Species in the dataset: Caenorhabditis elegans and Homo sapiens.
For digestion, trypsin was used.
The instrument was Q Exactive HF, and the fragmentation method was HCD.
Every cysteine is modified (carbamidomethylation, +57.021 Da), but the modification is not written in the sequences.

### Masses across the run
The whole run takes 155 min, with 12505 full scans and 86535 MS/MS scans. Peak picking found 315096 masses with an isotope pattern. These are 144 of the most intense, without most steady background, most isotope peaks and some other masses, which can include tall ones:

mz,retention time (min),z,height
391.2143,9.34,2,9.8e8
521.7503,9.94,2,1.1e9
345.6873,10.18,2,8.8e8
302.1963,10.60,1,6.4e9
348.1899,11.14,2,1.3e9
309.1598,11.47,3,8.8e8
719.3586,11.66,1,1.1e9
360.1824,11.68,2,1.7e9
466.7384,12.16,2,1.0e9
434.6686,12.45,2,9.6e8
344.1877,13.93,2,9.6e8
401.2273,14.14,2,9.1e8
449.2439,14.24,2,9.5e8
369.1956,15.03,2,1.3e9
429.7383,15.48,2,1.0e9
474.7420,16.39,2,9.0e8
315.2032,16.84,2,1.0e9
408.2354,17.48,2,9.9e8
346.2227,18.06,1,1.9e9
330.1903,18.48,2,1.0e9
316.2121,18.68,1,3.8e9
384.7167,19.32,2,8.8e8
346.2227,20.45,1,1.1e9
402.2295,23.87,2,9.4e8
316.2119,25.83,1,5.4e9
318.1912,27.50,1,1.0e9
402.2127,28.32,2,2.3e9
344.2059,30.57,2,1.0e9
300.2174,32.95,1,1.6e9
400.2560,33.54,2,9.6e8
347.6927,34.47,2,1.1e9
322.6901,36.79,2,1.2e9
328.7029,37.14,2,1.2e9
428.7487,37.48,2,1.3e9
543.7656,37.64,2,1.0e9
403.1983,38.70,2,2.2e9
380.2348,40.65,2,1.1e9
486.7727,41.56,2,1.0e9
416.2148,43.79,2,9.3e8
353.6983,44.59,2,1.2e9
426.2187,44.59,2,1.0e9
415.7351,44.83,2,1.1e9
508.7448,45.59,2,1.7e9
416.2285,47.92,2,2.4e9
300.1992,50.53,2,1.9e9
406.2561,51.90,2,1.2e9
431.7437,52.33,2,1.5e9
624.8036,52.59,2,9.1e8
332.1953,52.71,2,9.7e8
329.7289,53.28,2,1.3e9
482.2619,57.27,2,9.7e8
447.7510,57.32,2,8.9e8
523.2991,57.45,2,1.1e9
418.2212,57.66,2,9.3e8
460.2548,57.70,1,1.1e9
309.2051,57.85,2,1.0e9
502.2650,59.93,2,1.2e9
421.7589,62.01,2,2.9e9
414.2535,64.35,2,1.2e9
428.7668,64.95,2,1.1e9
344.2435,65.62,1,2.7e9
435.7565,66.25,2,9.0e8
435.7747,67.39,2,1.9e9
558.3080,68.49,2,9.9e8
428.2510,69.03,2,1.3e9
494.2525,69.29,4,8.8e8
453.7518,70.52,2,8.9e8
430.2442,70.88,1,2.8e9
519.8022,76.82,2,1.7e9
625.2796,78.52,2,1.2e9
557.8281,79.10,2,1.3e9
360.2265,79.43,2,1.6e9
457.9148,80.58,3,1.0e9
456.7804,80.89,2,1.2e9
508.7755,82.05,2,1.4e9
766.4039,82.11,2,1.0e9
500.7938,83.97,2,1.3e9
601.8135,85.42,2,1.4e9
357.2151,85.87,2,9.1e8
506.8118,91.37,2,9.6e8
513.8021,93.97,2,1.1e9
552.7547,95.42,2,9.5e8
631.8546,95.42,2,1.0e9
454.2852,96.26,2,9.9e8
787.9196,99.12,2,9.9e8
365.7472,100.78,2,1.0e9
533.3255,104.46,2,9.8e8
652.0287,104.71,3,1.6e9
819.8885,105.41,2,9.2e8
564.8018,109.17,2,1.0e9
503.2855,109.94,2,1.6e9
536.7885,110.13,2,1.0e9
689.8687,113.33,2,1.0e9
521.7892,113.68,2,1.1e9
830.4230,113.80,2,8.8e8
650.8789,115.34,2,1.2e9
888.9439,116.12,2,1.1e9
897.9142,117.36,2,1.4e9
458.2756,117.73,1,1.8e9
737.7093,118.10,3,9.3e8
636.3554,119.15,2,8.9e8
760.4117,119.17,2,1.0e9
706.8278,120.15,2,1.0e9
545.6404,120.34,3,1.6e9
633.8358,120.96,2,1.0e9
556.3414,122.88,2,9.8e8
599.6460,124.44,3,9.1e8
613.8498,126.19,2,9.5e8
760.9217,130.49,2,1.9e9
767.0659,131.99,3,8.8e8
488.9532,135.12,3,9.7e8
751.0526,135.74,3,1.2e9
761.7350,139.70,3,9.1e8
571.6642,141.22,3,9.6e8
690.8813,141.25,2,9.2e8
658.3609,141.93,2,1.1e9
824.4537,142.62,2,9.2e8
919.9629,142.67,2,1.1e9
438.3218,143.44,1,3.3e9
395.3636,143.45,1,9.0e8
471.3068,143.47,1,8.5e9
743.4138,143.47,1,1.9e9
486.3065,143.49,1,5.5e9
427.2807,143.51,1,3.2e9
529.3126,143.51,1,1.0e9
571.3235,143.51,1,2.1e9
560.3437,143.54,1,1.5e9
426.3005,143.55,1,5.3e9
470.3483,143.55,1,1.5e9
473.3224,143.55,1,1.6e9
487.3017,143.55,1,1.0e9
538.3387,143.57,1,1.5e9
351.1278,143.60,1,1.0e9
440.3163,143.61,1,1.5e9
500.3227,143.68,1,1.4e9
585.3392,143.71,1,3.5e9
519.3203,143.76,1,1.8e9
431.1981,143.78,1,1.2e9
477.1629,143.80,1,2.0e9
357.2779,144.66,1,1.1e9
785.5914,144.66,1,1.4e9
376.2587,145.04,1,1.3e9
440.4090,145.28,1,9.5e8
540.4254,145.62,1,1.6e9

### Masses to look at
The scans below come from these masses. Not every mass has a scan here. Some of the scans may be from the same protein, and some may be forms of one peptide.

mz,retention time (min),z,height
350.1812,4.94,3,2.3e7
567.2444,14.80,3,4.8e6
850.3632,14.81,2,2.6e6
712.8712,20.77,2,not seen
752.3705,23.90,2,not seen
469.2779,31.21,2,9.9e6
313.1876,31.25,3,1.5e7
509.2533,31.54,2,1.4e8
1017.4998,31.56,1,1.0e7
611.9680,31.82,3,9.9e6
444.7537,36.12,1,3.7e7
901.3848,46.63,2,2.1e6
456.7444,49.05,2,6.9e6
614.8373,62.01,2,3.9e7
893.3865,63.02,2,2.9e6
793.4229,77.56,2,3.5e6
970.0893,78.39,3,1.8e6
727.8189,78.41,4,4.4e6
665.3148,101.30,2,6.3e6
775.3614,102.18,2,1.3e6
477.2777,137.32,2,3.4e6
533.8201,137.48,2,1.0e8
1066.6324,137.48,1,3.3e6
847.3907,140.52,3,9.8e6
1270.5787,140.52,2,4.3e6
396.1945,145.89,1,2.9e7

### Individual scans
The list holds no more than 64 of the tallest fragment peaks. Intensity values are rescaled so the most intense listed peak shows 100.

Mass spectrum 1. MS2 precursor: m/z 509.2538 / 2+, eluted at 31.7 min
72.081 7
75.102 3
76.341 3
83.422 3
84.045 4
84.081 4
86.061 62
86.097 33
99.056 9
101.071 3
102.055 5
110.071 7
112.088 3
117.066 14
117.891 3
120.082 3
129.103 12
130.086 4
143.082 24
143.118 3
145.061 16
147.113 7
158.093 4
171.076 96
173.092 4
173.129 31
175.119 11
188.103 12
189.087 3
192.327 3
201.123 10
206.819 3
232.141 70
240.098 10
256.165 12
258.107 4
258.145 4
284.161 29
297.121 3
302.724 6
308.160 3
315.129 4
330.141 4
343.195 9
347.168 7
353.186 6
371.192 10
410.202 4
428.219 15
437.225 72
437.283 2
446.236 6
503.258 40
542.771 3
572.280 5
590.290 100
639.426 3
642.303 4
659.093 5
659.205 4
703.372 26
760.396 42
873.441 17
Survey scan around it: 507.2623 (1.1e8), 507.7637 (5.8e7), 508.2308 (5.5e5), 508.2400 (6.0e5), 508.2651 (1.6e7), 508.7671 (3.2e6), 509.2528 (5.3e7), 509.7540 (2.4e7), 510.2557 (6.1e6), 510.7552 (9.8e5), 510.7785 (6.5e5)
Ions assigned:
| m/z | ion |
|---|---|
| 72.081 | immonium V |
| 86.097 | immonium L/I |
| 112.088 | immonium R-NH3 |
| 117.066 | a2 |
| 143.082 | int. P[Oxidation]G-CO |
| 145.061 | b2 |
| 158.093 | y1-NH3 |
| 171.076 | int. P[Oxidation]G |
| 173.129 | int. LS-CO |
| 175.119 | y1 |
| 201.123 | int. LS |
| 232.141 | y2 |
| 240.098 | b3-H2O |
| 258.107 | b3 |
| 258.145 | int. GLS |
| 284.161 | int. P[Oxidation]GL |
| 297.121 | b4-H2O |
| 315.129 | b4 |
| 330.141 | y3-NH3 |
| 347.168 | y3 |
| 371.192 | int. SP[Oxidation]GL |
| 410.202 | b5-H2O |
| 437.225 | y9^2+ |
| 446.236 | y4 |
| 503.258 | y5 |
| 572.280 | y6-H2O |
| 590.290 | y6 |
| 703.372 | y7 |
| 760.396 | y8 |
| 873.441 | y9 |
Top hit: GSP[Oxidation]GLSGVDGR, probability 0.90
Protein: COLlagen structural (dpy-14, G5EEB6)

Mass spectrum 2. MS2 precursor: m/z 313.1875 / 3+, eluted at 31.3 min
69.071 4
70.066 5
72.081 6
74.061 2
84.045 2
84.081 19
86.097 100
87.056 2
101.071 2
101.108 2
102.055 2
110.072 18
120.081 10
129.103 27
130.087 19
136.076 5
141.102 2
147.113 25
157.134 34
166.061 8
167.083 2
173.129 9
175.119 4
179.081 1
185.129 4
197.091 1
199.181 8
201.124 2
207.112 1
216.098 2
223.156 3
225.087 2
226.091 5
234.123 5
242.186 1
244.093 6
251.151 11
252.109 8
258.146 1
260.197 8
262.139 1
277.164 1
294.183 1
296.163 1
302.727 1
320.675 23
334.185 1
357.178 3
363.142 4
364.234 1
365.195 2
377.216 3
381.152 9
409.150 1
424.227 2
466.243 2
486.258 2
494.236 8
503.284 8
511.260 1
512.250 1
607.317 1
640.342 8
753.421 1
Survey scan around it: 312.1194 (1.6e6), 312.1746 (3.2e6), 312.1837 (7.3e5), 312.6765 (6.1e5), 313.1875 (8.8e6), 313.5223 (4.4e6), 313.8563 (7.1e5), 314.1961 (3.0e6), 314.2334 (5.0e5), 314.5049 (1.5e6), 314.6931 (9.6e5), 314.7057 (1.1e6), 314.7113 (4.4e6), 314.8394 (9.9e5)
Ions assigned:
| m/z | ion |
|---|---|
| 74.061 | y1^2+ |
| 84.045 | immonium E-H2O |
| 84.081 | immonium K-NH3 |
| 86.097 | immonium L/I |
| 87.056 | immonium N |
| 101.108 | immonium K |
| 102.055 | immonium E |
| 110.072 | immonium H |
| 129.103 | y1-H2O |
| 130.087 | y1-NH3 |
| 147.113 | y1 |
| 157.134 | a2 |
| 185.129 | b2 |
| 216.098 | int. NE-CO |
| 223.156 | int. IH-CO |
| 242.186 | y2-H2O |
| 244.093 | int. NE |
| 251.151 | int. IH |
| 252.109 | int. HN |
| 260.197 | y2 |
| 320.675 | y5^2+ |
| 357.178 | int. NEL |
| 363.142 | int. HNE-H2O |
| 364.234 | int. IIH |
| 365.195 | int. IHN |
| 377.216 | y6^2+ |
| 381.152 | int. HNE |
| 486.258 | y4-NH3 |
| 494.236 | int. IHNE |
| 503.284 | y4 |
| 640.342 | y5 |
| 753.421 | y6 |
Top hit: AIIHNELK, probability 0.98
Protein: Serine protease K12H4.7 (C26B9.5, Q18198)

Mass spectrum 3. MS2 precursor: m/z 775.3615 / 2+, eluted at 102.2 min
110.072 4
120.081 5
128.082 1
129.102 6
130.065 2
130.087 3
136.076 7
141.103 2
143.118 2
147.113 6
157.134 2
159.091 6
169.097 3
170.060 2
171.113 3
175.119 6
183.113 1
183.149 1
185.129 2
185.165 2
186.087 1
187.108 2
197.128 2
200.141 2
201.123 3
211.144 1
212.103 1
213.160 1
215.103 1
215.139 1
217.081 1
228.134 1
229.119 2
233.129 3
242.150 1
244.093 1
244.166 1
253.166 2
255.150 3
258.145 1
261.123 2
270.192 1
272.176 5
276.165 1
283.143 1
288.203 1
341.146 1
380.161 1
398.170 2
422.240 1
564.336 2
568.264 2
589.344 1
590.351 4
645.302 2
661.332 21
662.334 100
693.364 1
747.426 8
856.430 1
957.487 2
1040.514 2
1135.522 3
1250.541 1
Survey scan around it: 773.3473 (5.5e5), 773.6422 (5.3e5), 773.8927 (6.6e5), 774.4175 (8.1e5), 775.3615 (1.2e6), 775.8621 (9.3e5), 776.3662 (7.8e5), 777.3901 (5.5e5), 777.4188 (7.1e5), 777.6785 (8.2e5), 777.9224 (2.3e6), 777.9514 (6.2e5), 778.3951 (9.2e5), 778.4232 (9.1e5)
Ions assigned:
| m/z | ion |
|---|---|
| 120.081 | immonium F |
| 129.102 | y1-H2O |
| 130.087 | y1-NH3 |
| 147.113 | y1 |
| 159.091 | immonium W |
| 258.145 | y2-NH3 |
| 272.176 | a2 |
| 422.240 | y3 |
| 568.264 | y9^2+ |
| 1135.522 | y9 |
| 1250.541 | y10 |
Top hit: WLDPNCDQVFQK, probability 0.90
Protein: Putative cytochrome P450 CYP13A10 (cyp-13A10, Q09653)

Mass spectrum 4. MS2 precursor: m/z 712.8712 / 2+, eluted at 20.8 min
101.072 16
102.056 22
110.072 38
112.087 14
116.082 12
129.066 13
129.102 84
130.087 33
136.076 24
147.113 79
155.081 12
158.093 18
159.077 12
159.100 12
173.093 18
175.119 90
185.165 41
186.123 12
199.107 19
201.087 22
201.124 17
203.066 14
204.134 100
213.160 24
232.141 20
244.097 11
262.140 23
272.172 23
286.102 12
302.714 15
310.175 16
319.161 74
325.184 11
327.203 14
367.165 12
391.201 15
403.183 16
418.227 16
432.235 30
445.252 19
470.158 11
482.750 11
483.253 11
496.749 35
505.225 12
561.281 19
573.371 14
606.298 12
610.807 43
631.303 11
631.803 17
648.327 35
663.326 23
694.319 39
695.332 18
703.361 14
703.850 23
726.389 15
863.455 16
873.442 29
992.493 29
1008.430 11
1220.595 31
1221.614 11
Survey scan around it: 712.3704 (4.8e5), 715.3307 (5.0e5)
Ions assigned:
| m/z | ion |
|---|---|
| 102.056 | immonium E |
| 110.072 | immonium H |
| 112.087 | immonium R-NH3 |
| 129.102 | y1-H2O |
| 130.087 | y1-NH3 |
| 147.113 | y1 |
| 185.165 | a2 |
| 186.123 | y2-H2O |
| 204.134 | y2 |
| 213.160 | b2 |
| 310.175 | b3-NH3 |
| 319.161 | y3 |
| 327.203 | b3 |
| 496.749 | b8^2+ |
| 606.298 | y10^2+ |
| 610.807 | b10^2+ |
| 703.361 | precursor-H2O^2+ |
| 703.850 | precursor-NH3^2+ |
| 726.389 | b6 |
| 863.455 | b7 |
| 992.493 | b8 |
| 1220.595 | b10 |
Top hit: VLNNREHELDGK picked at isotope +1, probability 0.99
Protein: RNA-binding protein Musashi homolog 1 (msi-1, G5EFS2)

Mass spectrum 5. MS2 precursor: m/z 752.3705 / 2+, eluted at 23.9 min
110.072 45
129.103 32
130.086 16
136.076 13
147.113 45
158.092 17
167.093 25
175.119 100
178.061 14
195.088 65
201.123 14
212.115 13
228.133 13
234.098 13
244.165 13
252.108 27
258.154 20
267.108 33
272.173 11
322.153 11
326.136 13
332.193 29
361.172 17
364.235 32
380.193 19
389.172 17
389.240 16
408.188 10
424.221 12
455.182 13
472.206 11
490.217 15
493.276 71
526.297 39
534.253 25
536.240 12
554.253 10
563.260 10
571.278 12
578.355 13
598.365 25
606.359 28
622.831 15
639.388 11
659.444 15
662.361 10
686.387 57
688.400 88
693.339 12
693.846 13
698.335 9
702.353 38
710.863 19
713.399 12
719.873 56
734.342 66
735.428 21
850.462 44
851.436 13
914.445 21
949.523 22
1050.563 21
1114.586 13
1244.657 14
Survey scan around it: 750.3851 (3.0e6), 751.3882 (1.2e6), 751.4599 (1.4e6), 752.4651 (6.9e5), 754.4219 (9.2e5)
Ions assigned:
| m/z | ion |
|---|---|
| 110.072 | immonium H |
| 158.092 | y1-NH3 |
| 167.093 | a2 |
| 175.119 | y1 |
| 195.088 | b2 |
| 234.098 | b3-H2O |
| 252.108 | b3 |
| 361.172 | a4 |
| 380.193 | y6-H2O^2+ |
| 389.172 | b4 |
| 472.206 | b5-H2O |
| 490.217 | b5 |
| 571.278 | b6-H2O |
| 598.365 | y5-CH4SO |
| 662.361 | y5 |
| 713.399 | y6-CH4SO |
| 719.873 | precursor-CH4SO^2+ |
| 914.445 | y7 |
| 949.523 | y8-CH4SO |
| 1114.586 | y9 |
| 1244.657 | y11-CH4SO |
Top hit: GHGHTVHDM[Oxidation]INLR picked at isotope +1, probability 0.99
Protein: Alkyldihydroxyacetonephosphate synthase (ads-1, O45218)

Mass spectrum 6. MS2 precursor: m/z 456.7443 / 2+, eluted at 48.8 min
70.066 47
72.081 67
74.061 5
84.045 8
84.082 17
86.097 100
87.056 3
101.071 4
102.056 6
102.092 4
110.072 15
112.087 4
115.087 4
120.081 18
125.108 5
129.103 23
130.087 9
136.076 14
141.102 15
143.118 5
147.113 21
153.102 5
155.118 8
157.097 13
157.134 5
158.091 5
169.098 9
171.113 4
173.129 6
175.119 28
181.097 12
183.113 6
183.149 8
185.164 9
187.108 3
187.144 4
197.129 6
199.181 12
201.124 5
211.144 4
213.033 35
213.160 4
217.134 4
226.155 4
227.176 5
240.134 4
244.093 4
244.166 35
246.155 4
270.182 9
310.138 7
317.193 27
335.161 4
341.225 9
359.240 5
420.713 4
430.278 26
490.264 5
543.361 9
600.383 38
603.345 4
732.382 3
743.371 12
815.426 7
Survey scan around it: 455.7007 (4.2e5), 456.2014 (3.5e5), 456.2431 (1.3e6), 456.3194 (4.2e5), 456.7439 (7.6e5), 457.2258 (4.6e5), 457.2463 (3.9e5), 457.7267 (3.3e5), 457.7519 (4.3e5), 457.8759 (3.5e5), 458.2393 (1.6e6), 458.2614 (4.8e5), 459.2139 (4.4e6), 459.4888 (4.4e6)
Ions assigned: no ion series assigned
Top hit: not identified

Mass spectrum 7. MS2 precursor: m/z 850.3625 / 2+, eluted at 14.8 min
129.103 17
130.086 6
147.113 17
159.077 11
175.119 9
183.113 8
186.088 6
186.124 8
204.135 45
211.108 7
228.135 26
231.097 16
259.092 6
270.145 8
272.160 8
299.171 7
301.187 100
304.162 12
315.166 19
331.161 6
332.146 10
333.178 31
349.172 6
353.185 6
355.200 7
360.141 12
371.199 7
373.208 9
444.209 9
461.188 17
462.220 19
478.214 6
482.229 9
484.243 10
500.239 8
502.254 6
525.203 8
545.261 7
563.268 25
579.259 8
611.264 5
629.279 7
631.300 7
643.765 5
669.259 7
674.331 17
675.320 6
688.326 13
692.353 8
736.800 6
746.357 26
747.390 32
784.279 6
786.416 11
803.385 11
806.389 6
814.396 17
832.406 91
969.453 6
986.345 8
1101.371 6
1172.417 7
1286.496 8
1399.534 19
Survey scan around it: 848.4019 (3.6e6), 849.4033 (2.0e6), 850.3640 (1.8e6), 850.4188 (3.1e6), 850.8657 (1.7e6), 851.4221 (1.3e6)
Ions assigned:
| m/z | ion |
|---|---|
| 129.103 | y1-H2O |
| 130.086 | y1-NH3 |
| 147.113 | y1 |
| 186.124 | y2-H2O |
| 204.135 | y2 |
| 211.108 | b2-NH3 |
| 228.135 | b2 |
| 299.171 | b3 |
| 301.187 | y3 |
| 631.300 | y6 |
| 643.765 | y13^2+ |
| 688.326 | y7 |
| 736.800 | y15^2+ |
| 1399.534 | b14 |
Top hit: LNADSDDGSHGSQDPGK, probability 0.99
Protein: RNA-binding protein Musashi homolog 1 (msi-1, G5EFS2)

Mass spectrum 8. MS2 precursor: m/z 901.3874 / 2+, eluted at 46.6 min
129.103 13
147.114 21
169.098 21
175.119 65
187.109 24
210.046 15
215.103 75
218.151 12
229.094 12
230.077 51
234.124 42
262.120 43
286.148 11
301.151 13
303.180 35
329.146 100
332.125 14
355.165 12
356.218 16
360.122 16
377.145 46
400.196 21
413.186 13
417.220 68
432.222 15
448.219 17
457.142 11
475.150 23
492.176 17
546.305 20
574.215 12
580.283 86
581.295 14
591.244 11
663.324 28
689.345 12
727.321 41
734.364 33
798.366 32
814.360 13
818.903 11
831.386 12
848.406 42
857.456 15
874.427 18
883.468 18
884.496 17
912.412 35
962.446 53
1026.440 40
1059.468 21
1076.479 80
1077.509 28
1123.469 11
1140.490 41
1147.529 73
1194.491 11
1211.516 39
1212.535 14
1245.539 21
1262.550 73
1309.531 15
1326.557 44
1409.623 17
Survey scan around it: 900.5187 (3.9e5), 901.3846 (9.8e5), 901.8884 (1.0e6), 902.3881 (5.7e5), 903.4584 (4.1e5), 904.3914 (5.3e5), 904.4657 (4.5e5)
Ions assigned:
| m/z | ion |
|---|---|
| 175.119 | y1 |
| 187.109 | a2 |
| 215.103 | b2 |
| 229.094 | int. NN |
| 230.077 | int. DN |
| 234.124 | int. NF-CO |
| 262.120 | int. NF |
| 286.148 | y2-NH3 |
| 301.151 | a3 |
| 303.180 | y2 |
| 329.146 | b3 |
| 377.145 | int. DNF |
| 400.196 | y3-NH3 |
| 417.220 | y3 |
| 492.176 | int. DNFD |
| 574.215 | b5-NH3 |
| 580.283 | y4 |
| 591.244 | b5 |
| 663.324 | y5-CH4SO |
| 727.321 | y5 |
| 734.364 | y6-CH4SO |
| 798.366 | y6 |
| 848.406 | y7-CH4SO |
| 912.412 | y7 |
| 962.446 | y8-CH4SO |
| 1026.440 | y8 |
| 1123.469 | y9-NH3 |
| 1140.490 | y9 |
| 1147.529 | y10-CH4SO |
| 1194.491 | y10-NH3 |
| 1211.516 | y10 |
| 1262.550 | y11-CH4SO |
| 1309.531 | y11-NH3 |
| 1326.557 | y11 |
| 1409.623 | y12-CH4SO |
Top hit: VDNFDANNNAM[Oxidation]YNQR, probability 0.99
Protein: Serine protease K12H4.7 (C26B9.5, Q18198)

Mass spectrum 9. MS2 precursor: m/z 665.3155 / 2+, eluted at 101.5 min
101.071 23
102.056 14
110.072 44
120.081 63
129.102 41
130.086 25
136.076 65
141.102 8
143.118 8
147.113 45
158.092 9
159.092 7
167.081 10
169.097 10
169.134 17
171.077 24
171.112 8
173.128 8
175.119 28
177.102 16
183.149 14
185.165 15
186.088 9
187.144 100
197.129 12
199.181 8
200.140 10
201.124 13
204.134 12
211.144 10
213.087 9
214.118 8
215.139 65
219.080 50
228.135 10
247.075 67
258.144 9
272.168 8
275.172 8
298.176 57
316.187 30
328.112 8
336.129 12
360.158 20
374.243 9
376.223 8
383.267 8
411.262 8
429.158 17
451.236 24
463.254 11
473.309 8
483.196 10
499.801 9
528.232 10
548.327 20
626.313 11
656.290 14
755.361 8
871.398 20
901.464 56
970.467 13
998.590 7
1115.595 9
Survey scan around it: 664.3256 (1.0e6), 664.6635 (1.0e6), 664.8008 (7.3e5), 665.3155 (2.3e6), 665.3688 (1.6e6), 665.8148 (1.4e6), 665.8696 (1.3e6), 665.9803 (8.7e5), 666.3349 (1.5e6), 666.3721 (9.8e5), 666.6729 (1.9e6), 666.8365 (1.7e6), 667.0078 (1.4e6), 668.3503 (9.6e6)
Ions assigned:
| m/z | ion |
|---|---|
| 129.102 | y1-H2O |
| 130.086 | y1-NH3 |
| 136.076 | immonium Y |
| 147.113 | y1 |
| 204.134 | y2 |
| 219.080 | a2 |
| 247.075 | b2 |
| 258.144 | y3-NH3 |
| 275.172 | y3 |
| 360.158 | b3 |
| 376.223 | y4 |
| 463.254 | y5 |
| 626.313 | y6 |
| 871.398 | y8 |
| 970.467 | y9 |
Top hit: DMLVNMYSTAGK, probability 0.99
Protein: COLlagen structural (dpy-14, G5EEB6)
Looks chimeric with: TLTLPTDDVQVK, charge 2, m/z 665.37; its peaks: b2 215.139, b3 316.187, y3 374.243, y4 473.309, y8 901.464, y10 1115.595

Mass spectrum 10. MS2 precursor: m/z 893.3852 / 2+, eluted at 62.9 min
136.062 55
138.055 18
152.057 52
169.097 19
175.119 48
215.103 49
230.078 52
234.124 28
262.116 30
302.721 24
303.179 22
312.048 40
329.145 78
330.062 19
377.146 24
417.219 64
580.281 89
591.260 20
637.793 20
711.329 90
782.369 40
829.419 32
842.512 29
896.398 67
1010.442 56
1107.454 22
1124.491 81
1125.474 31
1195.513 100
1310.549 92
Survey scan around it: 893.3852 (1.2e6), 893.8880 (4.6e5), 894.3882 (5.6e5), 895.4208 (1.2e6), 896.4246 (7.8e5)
Relative to scan 8, this peptide measures about 16.00 Da lighter. Shared peaks include scan 8's b2, b3, y1, y2, y3 and y4. Shifted by that mass: scan 8's y5 to 711.329, y6 to 782.369, y7 to 896.398, y8 to 1010.442, y9 to 1124.491.
Ions assigned:
| m/z | ion |
|---|---|
| 175.119 | y1 |
| 215.103 | b2 |
| 230.078 | int. DN |
| 234.124 | int. NF-CO |
| 262.116 | int. NF |
| 303.179 | y2 |
| 329.145 | b3 |
| 377.146 | int. DNF |
| 417.219 | y3 |
| 580.281 | y4 |
| 711.329 | y5 |
| 782.369 | y6 |
| 896.398 | y7 |
| 1010.442 | y8 |
| 1107.454 | y9-NH3 |
| 1124.491 | y9 |
| 1195.513 | y10 |
| 1310.549 | y11 |
Top hit: VDNFDANNNAMYNQR, probability 0.99
Protein: Serine protease K12H4.7 (C26B9.5, Q18198)

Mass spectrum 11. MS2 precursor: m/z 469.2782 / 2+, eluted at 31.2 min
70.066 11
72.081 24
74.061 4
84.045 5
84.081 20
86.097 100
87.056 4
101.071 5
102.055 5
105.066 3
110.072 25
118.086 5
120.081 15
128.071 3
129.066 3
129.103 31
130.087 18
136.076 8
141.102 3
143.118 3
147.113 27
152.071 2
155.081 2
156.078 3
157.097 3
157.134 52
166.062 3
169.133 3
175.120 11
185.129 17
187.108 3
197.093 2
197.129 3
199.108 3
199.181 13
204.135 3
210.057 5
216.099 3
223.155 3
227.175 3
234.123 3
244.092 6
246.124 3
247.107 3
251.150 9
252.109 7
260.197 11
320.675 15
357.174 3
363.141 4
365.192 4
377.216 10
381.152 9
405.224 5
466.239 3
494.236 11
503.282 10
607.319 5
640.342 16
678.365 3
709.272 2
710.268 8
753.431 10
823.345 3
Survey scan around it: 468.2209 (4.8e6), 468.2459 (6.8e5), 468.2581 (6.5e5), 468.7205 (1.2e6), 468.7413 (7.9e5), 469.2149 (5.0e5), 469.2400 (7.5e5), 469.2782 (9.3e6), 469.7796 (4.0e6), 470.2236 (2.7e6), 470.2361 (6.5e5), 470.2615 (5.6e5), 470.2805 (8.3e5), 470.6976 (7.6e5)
The same neutral mass as scan 2, at another charge and at about the same time. Shared peaks include scan 2's b2, y1, y2, y4, y5, y5^2+, y6 and y6^2+.
Ions assigned:
| m/z | ion |
|---|---|
| 84.045 | immonium E-H2O |
| 84.081 | immonium K-NH3 |
| 86.097 | immonium L/I |
| 87.056 | immonium N |
| 102.055 | immonium E |
| 110.072 | immonium H |
| 129.103 | y1-H2O |
| 130.087 | y1-NH3 |
| 147.113 | y1 |
| 157.134 | a2 |
| 185.129 | b2 |
| 199.181 | int. II-CO |
| 216.099 | int. NE-CO |
| 223.155 | int. IH-CO |
| 227.175 | int. II |
| 244.092 | int. NE |
| 251.150 | int. IH |
| 252.109 | int. HN |
| 260.197 | y2 |
| 320.675 | y5^2+ |
| 363.141 | int. HNE-H2O |
| 365.192 | int. IHN |
| 377.216 | y6^2+ |
| 381.152 | int. HNE |
| 494.236 | int. IHNE |
| 503.282 | y4 |
| 640.342 | y5 |
| 678.365 | b6 |
| 753.431 | y6 |
Top hit: AIIHNELK, probability 0.98
Protein: Serine protease K12H4.7 (C26B9.5, Q18198)

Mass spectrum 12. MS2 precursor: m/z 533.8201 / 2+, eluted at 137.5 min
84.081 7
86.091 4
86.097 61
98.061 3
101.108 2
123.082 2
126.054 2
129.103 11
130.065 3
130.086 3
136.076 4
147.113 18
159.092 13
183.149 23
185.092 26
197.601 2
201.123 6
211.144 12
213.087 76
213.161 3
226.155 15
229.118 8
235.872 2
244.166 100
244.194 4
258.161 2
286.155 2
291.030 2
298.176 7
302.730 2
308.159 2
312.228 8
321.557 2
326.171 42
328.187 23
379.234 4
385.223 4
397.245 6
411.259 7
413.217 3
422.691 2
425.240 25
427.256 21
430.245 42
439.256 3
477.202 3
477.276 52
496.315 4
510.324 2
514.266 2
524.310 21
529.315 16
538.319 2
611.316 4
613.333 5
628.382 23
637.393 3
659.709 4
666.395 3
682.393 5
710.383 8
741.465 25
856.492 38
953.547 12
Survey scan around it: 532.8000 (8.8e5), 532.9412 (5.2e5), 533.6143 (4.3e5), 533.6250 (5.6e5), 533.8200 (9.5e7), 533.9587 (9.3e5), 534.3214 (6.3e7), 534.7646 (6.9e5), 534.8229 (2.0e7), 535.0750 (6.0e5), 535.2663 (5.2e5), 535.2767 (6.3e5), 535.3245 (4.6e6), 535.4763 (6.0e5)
Ions assigned:
| m/z | ion |
|---|---|
| 84.081 | immonium K-NH3 |
| 86.097 | immonium L/I |
| 101.108 | immonium K |
| 129.103 | y1-H2O |
| 130.086 | y1-NH3 |
| 147.113 | y1 |
| 159.092 | immonium W |
| 183.149 | a2 |
| 185.092 | int. PD-CO |
| 201.123 | int. DI-CO |
| 211.144 | b2 |
| 213.087 | int. PD |
| 213.161 | int. IV |
| 226.155 | y2-H2O |
| 229.118 | int. DI |
| 244.166 | y2 |
| 258.161 | int. VW-CO |
| 286.155 | int. VW |
| 298.176 | a3 |
| 308.159 | b3-H2O |
| 312.228 | int. IVV |
| 326.171 | b3 |
| 328.187 | int. DIV |
| 385.223 | int. VVW |
| 411.259 | a4 |
| 413.217 | y3-NH3 |
| 425.240 | int. PDIV |
| 427.256 | int. DIVV |
| 430.245 | y3 |
| 439.256 | b4 |
| 477.276 | y8^2+ |
| 524.310 | int. PDIVV |
| 529.315 | y4 |
| 538.319 | b5 |
| 628.382 | y5 |
| 637.393 | b6 |
| 710.383 | int. PDIVVW |
| 741.465 | y6 |
| 856.492 | y7 |
| 953.547 | y8 |
Top hit: LPDIVVWPK, probability 0.99
Protein: Alkyldihydroxyacetonephosphate synthase (ads-1, O45218)

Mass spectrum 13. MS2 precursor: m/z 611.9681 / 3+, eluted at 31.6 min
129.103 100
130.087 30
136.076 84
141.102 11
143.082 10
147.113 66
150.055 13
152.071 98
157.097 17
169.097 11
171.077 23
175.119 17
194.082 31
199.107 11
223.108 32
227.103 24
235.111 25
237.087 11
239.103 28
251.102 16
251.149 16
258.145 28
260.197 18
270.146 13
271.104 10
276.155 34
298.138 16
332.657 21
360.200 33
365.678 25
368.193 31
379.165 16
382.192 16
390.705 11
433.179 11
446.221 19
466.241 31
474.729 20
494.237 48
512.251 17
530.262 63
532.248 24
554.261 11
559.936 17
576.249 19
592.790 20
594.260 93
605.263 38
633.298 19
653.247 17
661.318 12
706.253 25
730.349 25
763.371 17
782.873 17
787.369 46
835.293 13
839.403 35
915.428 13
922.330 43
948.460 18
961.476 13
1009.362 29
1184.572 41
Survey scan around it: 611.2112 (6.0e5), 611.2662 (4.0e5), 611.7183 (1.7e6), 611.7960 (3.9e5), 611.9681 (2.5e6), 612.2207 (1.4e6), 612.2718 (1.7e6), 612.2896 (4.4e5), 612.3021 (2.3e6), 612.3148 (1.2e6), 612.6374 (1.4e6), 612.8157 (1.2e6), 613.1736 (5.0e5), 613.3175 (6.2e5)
Ions assigned:
| m/z | ion |
|---|---|
| 129.103 | a2 |
| 157.097 | b2 |
| 175.119 | y1 |
| 270.146 | b3 |
| 360.200 | y3 |
| 365.678 | y7^2+ |
| 382.192 | b8^2+ |
| 494.237 | int. P[Oxidation]GSVH |
| 532.248 | y5 |
| 559.936 | y17^3+ |
| 592.790 | y12^2+ |
| 633.298 | y6 |
| 661.318 | y13^2+ |
| 730.349 | y7 |
| 763.371 | b8 |
| 782.873 | y16^2+ |
| 787.369 | y8 |
| 839.403 | y17^2+ |
| 915.428 | y9 |
| 1184.572 | y12 |
Top hit: GVP[Oxidation]GSVHP[Oxidation]GVQGPTGDQGR, probability 0.75
Protein: COLlagen structural (dpy-14, G5EEB6), if the peptide is right

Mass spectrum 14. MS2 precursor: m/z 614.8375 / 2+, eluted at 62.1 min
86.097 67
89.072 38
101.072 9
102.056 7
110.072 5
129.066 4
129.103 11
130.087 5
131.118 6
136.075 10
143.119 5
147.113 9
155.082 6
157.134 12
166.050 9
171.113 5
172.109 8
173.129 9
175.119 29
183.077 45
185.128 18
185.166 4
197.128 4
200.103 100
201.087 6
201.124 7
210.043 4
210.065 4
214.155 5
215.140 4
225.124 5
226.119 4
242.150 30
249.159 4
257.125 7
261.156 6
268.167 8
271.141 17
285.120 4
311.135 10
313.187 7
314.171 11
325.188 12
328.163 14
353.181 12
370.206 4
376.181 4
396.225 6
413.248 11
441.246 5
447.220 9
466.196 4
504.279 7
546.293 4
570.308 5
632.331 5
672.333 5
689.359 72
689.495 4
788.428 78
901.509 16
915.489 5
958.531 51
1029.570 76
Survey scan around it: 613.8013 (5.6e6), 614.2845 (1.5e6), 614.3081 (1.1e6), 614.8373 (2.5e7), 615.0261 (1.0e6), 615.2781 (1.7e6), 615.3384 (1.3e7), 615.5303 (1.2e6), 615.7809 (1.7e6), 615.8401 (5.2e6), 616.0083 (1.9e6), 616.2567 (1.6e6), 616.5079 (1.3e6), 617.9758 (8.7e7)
Ions assigned:
| m/z | ion |
|---|---|
| 86.097 | immonium L/I |
| 101.072 | immonium Q |
| 102.056 | immonium E |
| 129.066 | int. AG |
| 143.119 | int. GI-CO |
| 171.113 | int. GI |
| 172.109 | a2 |
| 173.129 | int. SL-CO |
| 175.119 | y1 |
| 183.077 | b2-NH3 |
| 200.103 | b2 |
| 201.124 | int. SL |
| 242.150 | int. AGI |
| 257.125 | int. QAG |
| 271.141 | b3 |
| 311.135 | b4-NH3 |
| 328.163 | b4 |
| 370.206 | int. QAGI |
| 413.248 | a5 |
| 441.246 | b5 |
| 504.279 | y4 |
| 570.308 | y11-H2O^2+ |
| 632.331 | y5 |
| 672.333 | y6-NH3 |
| 689.359 | y6 |
| 788.428 | y7 |
| 901.509 | y8 |
| 958.531 | y9 |
| 1029.570 | y10 |
Top hit: AQAGIVGQSLER, probability 0.99
Protein: Alkyldihydroxyacetonephosphate synthase (ads-1, O45218)

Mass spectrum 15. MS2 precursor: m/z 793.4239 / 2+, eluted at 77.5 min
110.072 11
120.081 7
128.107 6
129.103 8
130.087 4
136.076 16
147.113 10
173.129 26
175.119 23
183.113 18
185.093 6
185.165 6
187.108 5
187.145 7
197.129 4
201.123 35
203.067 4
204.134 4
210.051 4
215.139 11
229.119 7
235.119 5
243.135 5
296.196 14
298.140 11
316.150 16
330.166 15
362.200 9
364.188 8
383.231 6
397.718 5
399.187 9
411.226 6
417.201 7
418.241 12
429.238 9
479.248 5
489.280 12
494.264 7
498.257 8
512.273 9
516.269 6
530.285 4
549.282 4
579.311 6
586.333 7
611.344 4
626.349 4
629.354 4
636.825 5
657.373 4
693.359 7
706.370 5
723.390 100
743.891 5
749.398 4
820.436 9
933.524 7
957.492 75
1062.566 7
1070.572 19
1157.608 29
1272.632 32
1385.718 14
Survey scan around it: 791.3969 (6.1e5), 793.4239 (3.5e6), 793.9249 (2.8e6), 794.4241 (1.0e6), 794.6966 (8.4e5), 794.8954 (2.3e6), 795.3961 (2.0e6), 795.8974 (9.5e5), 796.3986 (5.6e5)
Ions assigned:
| m/z | ion |
|---|---|
| 110.072 | immonium H |
| 136.076 | immonium Y |
| 175.119 | y1 |
| 185.165 | a2 |
| 489.280 | y4 |
| 549.282 | b10^2+ |
| 586.333 | y5 |
| 657.373 | y6 |
| 706.370 | b13^2+ |
| 743.891 | y13^2+ |
| 820.436 | y7 |
| 933.524 | y8 |
| 1062.566 | y9 |
Top hit: VLSSHELYAPSINR, probability 0.98
Protein: Probable 3',5'-cyclic phosphodiesterase pde-6 (pde-6, Q9N2V9)

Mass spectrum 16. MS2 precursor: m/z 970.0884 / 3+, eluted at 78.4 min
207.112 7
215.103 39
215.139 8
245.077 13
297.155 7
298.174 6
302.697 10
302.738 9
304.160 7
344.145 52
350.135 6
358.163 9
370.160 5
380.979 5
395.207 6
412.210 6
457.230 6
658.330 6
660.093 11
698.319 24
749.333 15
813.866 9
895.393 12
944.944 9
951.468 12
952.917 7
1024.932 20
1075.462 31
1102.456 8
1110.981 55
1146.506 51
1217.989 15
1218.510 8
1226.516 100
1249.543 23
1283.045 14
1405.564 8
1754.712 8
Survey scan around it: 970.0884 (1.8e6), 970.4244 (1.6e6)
Ions assigned:
| m/z | ion |
|---|---|
| 215.103 | b2 |
| 245.077 | int. DE |
| 304.160 | y2 |
| 344.145 | b3 |
| 350.135 | int. YEG |
| 358.163 | int. DEI |
| 457.230 | b4 |
| 698.319 | y5 |
| 749.333 | y12^2+ |
| 813.866 | y13^2+ |
| 895.393 | y14^2+ |
| 1024.932 | y16^2+ |
| 1075.462 | y17^2+ |
| 1102.456 | y18-NH3^2+ |
| 1110.981 | y18^2+ |
| 1146.506 | y19^2+ |
| 1217.989 | y20-NH3^2+ |
| 1226.516 | y20^2+ |
| 1283.045 | y21^2+ |
Top hit: VDEICAATCVYEGNREEVDQHEER, probability 0.99
Protein: Alkyldihydroxyacetonephosphate synthase (ads-1, O45218)

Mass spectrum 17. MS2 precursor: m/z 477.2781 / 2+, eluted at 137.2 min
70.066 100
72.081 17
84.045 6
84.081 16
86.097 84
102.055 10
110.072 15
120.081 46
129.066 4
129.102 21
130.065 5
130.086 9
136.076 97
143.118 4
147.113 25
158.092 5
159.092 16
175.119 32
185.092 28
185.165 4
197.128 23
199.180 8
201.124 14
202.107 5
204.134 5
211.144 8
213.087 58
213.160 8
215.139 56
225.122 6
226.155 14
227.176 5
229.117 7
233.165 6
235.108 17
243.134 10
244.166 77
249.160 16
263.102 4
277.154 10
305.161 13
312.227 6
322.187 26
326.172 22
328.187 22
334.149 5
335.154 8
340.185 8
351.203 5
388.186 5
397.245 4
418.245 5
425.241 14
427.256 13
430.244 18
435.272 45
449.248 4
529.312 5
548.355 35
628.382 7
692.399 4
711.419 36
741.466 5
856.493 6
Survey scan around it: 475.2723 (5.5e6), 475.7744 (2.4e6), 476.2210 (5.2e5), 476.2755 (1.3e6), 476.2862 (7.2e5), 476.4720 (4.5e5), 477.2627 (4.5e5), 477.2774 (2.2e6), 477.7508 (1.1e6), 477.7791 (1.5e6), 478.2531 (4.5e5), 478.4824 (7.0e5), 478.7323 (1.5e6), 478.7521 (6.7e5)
Relative to scan 12, this peptide measures about 113.08 Da lighter. Recurring here: scan 12's y1, y2, y3, y4, y5, y6 and y7. Shifted by that mass: scan 12's b3 to 213.087 (b2 here), b4 to 326.172 (b3 here), b5 to 425.241 (b4 here).
Ions assigned:
| m/z | ion |
|---|---|
| 70.066 | immonium P |
| 72.081 | immonium V |
| 84.081 | immonium K-NH3 |
| 86.097 | immonium L/I |
| 129.102 | y1-H2O |
| 130.086 | y1-NH3 |
| 147.113 | y1 |
| 159.092 | immonium W |
| 185.092 | a2 |
| 185.165 | int. IV-CO |
| 201.124 | int. DI-CO |
| 213.087 | b2 |
| 213.160 | int. IV |
| 226.155 | y2-H2O |
| 229.117 | int. DI |
| 244.166 | y2 |
| 312.227 | int. IVV |
| 326.172 | b3 |
| 328.187 | int. DIV |
| 397.245 | a4 |
| 425.241 | b4 |
| 427.256 | int. DIVV |
| 430.244 | y3 |
| 529.312 | y4 |
| 628.382 | y5 |
| 741.466 | y6 |
| 856.493 | y7 |
Top hit: PDIVVWPK, probability 0.99
Protein: Alkyldihydroxyacetonephosphate synthase (ads-1, O45218)

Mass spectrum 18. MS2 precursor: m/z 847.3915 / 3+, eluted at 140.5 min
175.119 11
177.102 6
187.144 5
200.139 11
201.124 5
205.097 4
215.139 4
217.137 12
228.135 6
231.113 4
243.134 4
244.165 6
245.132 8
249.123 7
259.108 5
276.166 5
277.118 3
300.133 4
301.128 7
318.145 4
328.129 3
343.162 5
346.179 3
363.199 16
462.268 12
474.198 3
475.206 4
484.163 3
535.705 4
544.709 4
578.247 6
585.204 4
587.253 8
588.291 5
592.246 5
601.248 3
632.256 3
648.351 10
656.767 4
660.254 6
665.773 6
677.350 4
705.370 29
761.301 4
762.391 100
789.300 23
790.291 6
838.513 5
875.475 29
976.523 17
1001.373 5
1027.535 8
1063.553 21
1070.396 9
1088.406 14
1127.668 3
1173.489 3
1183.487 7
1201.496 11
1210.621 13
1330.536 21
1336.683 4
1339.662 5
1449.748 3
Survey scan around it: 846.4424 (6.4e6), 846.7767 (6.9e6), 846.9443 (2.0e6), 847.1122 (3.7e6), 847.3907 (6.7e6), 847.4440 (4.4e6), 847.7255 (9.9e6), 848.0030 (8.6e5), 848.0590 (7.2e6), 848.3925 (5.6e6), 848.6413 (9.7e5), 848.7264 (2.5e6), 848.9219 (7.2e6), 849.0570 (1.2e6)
Ions assigned:
| m/z | ion |
|---|---|
| 175.119 | y1 |
| 177.102 | a2 |
| 187.144 | int. TL-CO |
| 201.124 | int. SI |
| 205.097 | b2 |
| 215.139 | int. TL |
| 228.135 | int. LGG |
| 231.113 | int. FT-H2O |
| 243.134 | int. IE |
| 249.123 | int. FT |
| 259.108 | int. EF-H2O |
| 276.166 | y2 |
| 277.118 | int. EF |
| 301.128 | int. GGW |
| 363.199 | y3 |
| 462.268 | y4 |
| 484.163 | int. CGHE |
| 535.705 | b10-H2O^2+ |
| 544.709 | b10^2+ |
| 592.246 | b11-H2O^2+ |
| 601.248 | b11^2+ |
| 648.351 | y5 |
| 656.767 | b12-H2O^2+ |
| 660.254 | b6 |
| 665.773 | b12^2+ |
| 705.370 | y6 |
| 761.301 | a7 |
| 762.391 | y7 |
| 789.300 | b7 |
| 875.475 | y8 |
| 976.523 | y9 |
| 1001.373 | b9 |
| 1063.553 | y10 |
| 1070.396 | b10-H2O |
| 1088.406 | b10 |
| 1183.487 | b11-H2O |
| 1201.496 | b11 |
| 1210.621 | y11 |
| 1330.536 | b12 |
| 1339.662 | y12 |
Top hit: GFTCGHEPDSIEFSTLGGWVSTR, probability 0.99
Protein: Alkyldihydroxyacetonephosphate synthase (ads-1, O45218)

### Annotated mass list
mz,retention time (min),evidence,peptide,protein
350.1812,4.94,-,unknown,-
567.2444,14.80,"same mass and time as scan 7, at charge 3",LNADSDDGSHGSQDPGK,msi-1
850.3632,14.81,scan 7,LNADSDDGSHGSQDPGK,msi-1
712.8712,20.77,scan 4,VLNNREHELDGK picked at isotope +1,msi-1
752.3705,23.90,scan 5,GHGHTVHDM[Oxidation]INLR picked at isotope +1,ads-1
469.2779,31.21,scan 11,AIIHNELK,C26B9.5
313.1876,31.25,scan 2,AIIHNELK,C26B9.5
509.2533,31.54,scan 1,GSP[Oxidation]GLSGVDGR,dpy-14
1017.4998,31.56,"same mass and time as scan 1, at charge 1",GSP[Oxidation]GLSGVDGR,dpy-14
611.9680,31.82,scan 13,GVP[Oxidation]GSVHP[Oxidation]GVQGPTGDQGR (uncertain),"dpy-14, if the peptide is right"
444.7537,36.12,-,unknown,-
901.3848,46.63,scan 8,VDNFDANNNAM[Oxidation]YNQR,C26B9.5
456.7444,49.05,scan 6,unknown,-
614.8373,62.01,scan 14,AQAGIVGQSLER,ads-1
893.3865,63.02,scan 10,VDNFDANNNAMYNQR,C26B9.5
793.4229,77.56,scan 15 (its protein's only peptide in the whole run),VLSSHELYAPSINR,pde-6 (rests on one peptide)
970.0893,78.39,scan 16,VDEICAATCVYEGNREEVDQHEER,ads-1
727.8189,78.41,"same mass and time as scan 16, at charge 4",VDEICAATCVYEGNREEVDQHEER,ads-1
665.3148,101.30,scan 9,DMLVNMYSTAGK,dpy-14
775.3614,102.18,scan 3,WLDPNCDQVFQK,cyp-13A10
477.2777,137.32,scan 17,PDIVVWPK,ads-1
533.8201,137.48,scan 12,LPDIVVWPK,ads-1
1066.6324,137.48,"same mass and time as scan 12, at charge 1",LPDIVVWPK,ads-1
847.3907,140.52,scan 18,GFTCGHEPDSIEFSTLGGWVSTR,ads-1
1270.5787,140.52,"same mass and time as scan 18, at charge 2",GFTCGHEPDSIEFSTLGGWVSTR,ads-1
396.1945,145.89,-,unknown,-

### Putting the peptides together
- Scans 1 and 9: 2 peptides of COLlagen structural (dpy-14, G5EEB6). These scans cover residues 59-70 and 200-210 of its 322 residues. Scan 13 may belong here too.
- Scans 2, 8, 10 and 11: 2 peptides of Serine protease K12H4.7 (C26B9.5, Q18198). These scans cover residues 65-79 and 503-510 of its 516 residues.
- Scans 4 and 7: 2 peptides of RNA-binding protein Musashi homolog 1 (msi-1, G5EFS2). These scans cover residues 30-46 and 102-113 of its 320 residues.
- Scans 5, 12, 14, 16, 17 and 18: 6 peptides of Alkyldihydroxyacetonephosphate synthase (ads-1, O45218). These scans cover residues 115-127, 134-142, 207-218, 224-246 and 389-412 of its 597 residues.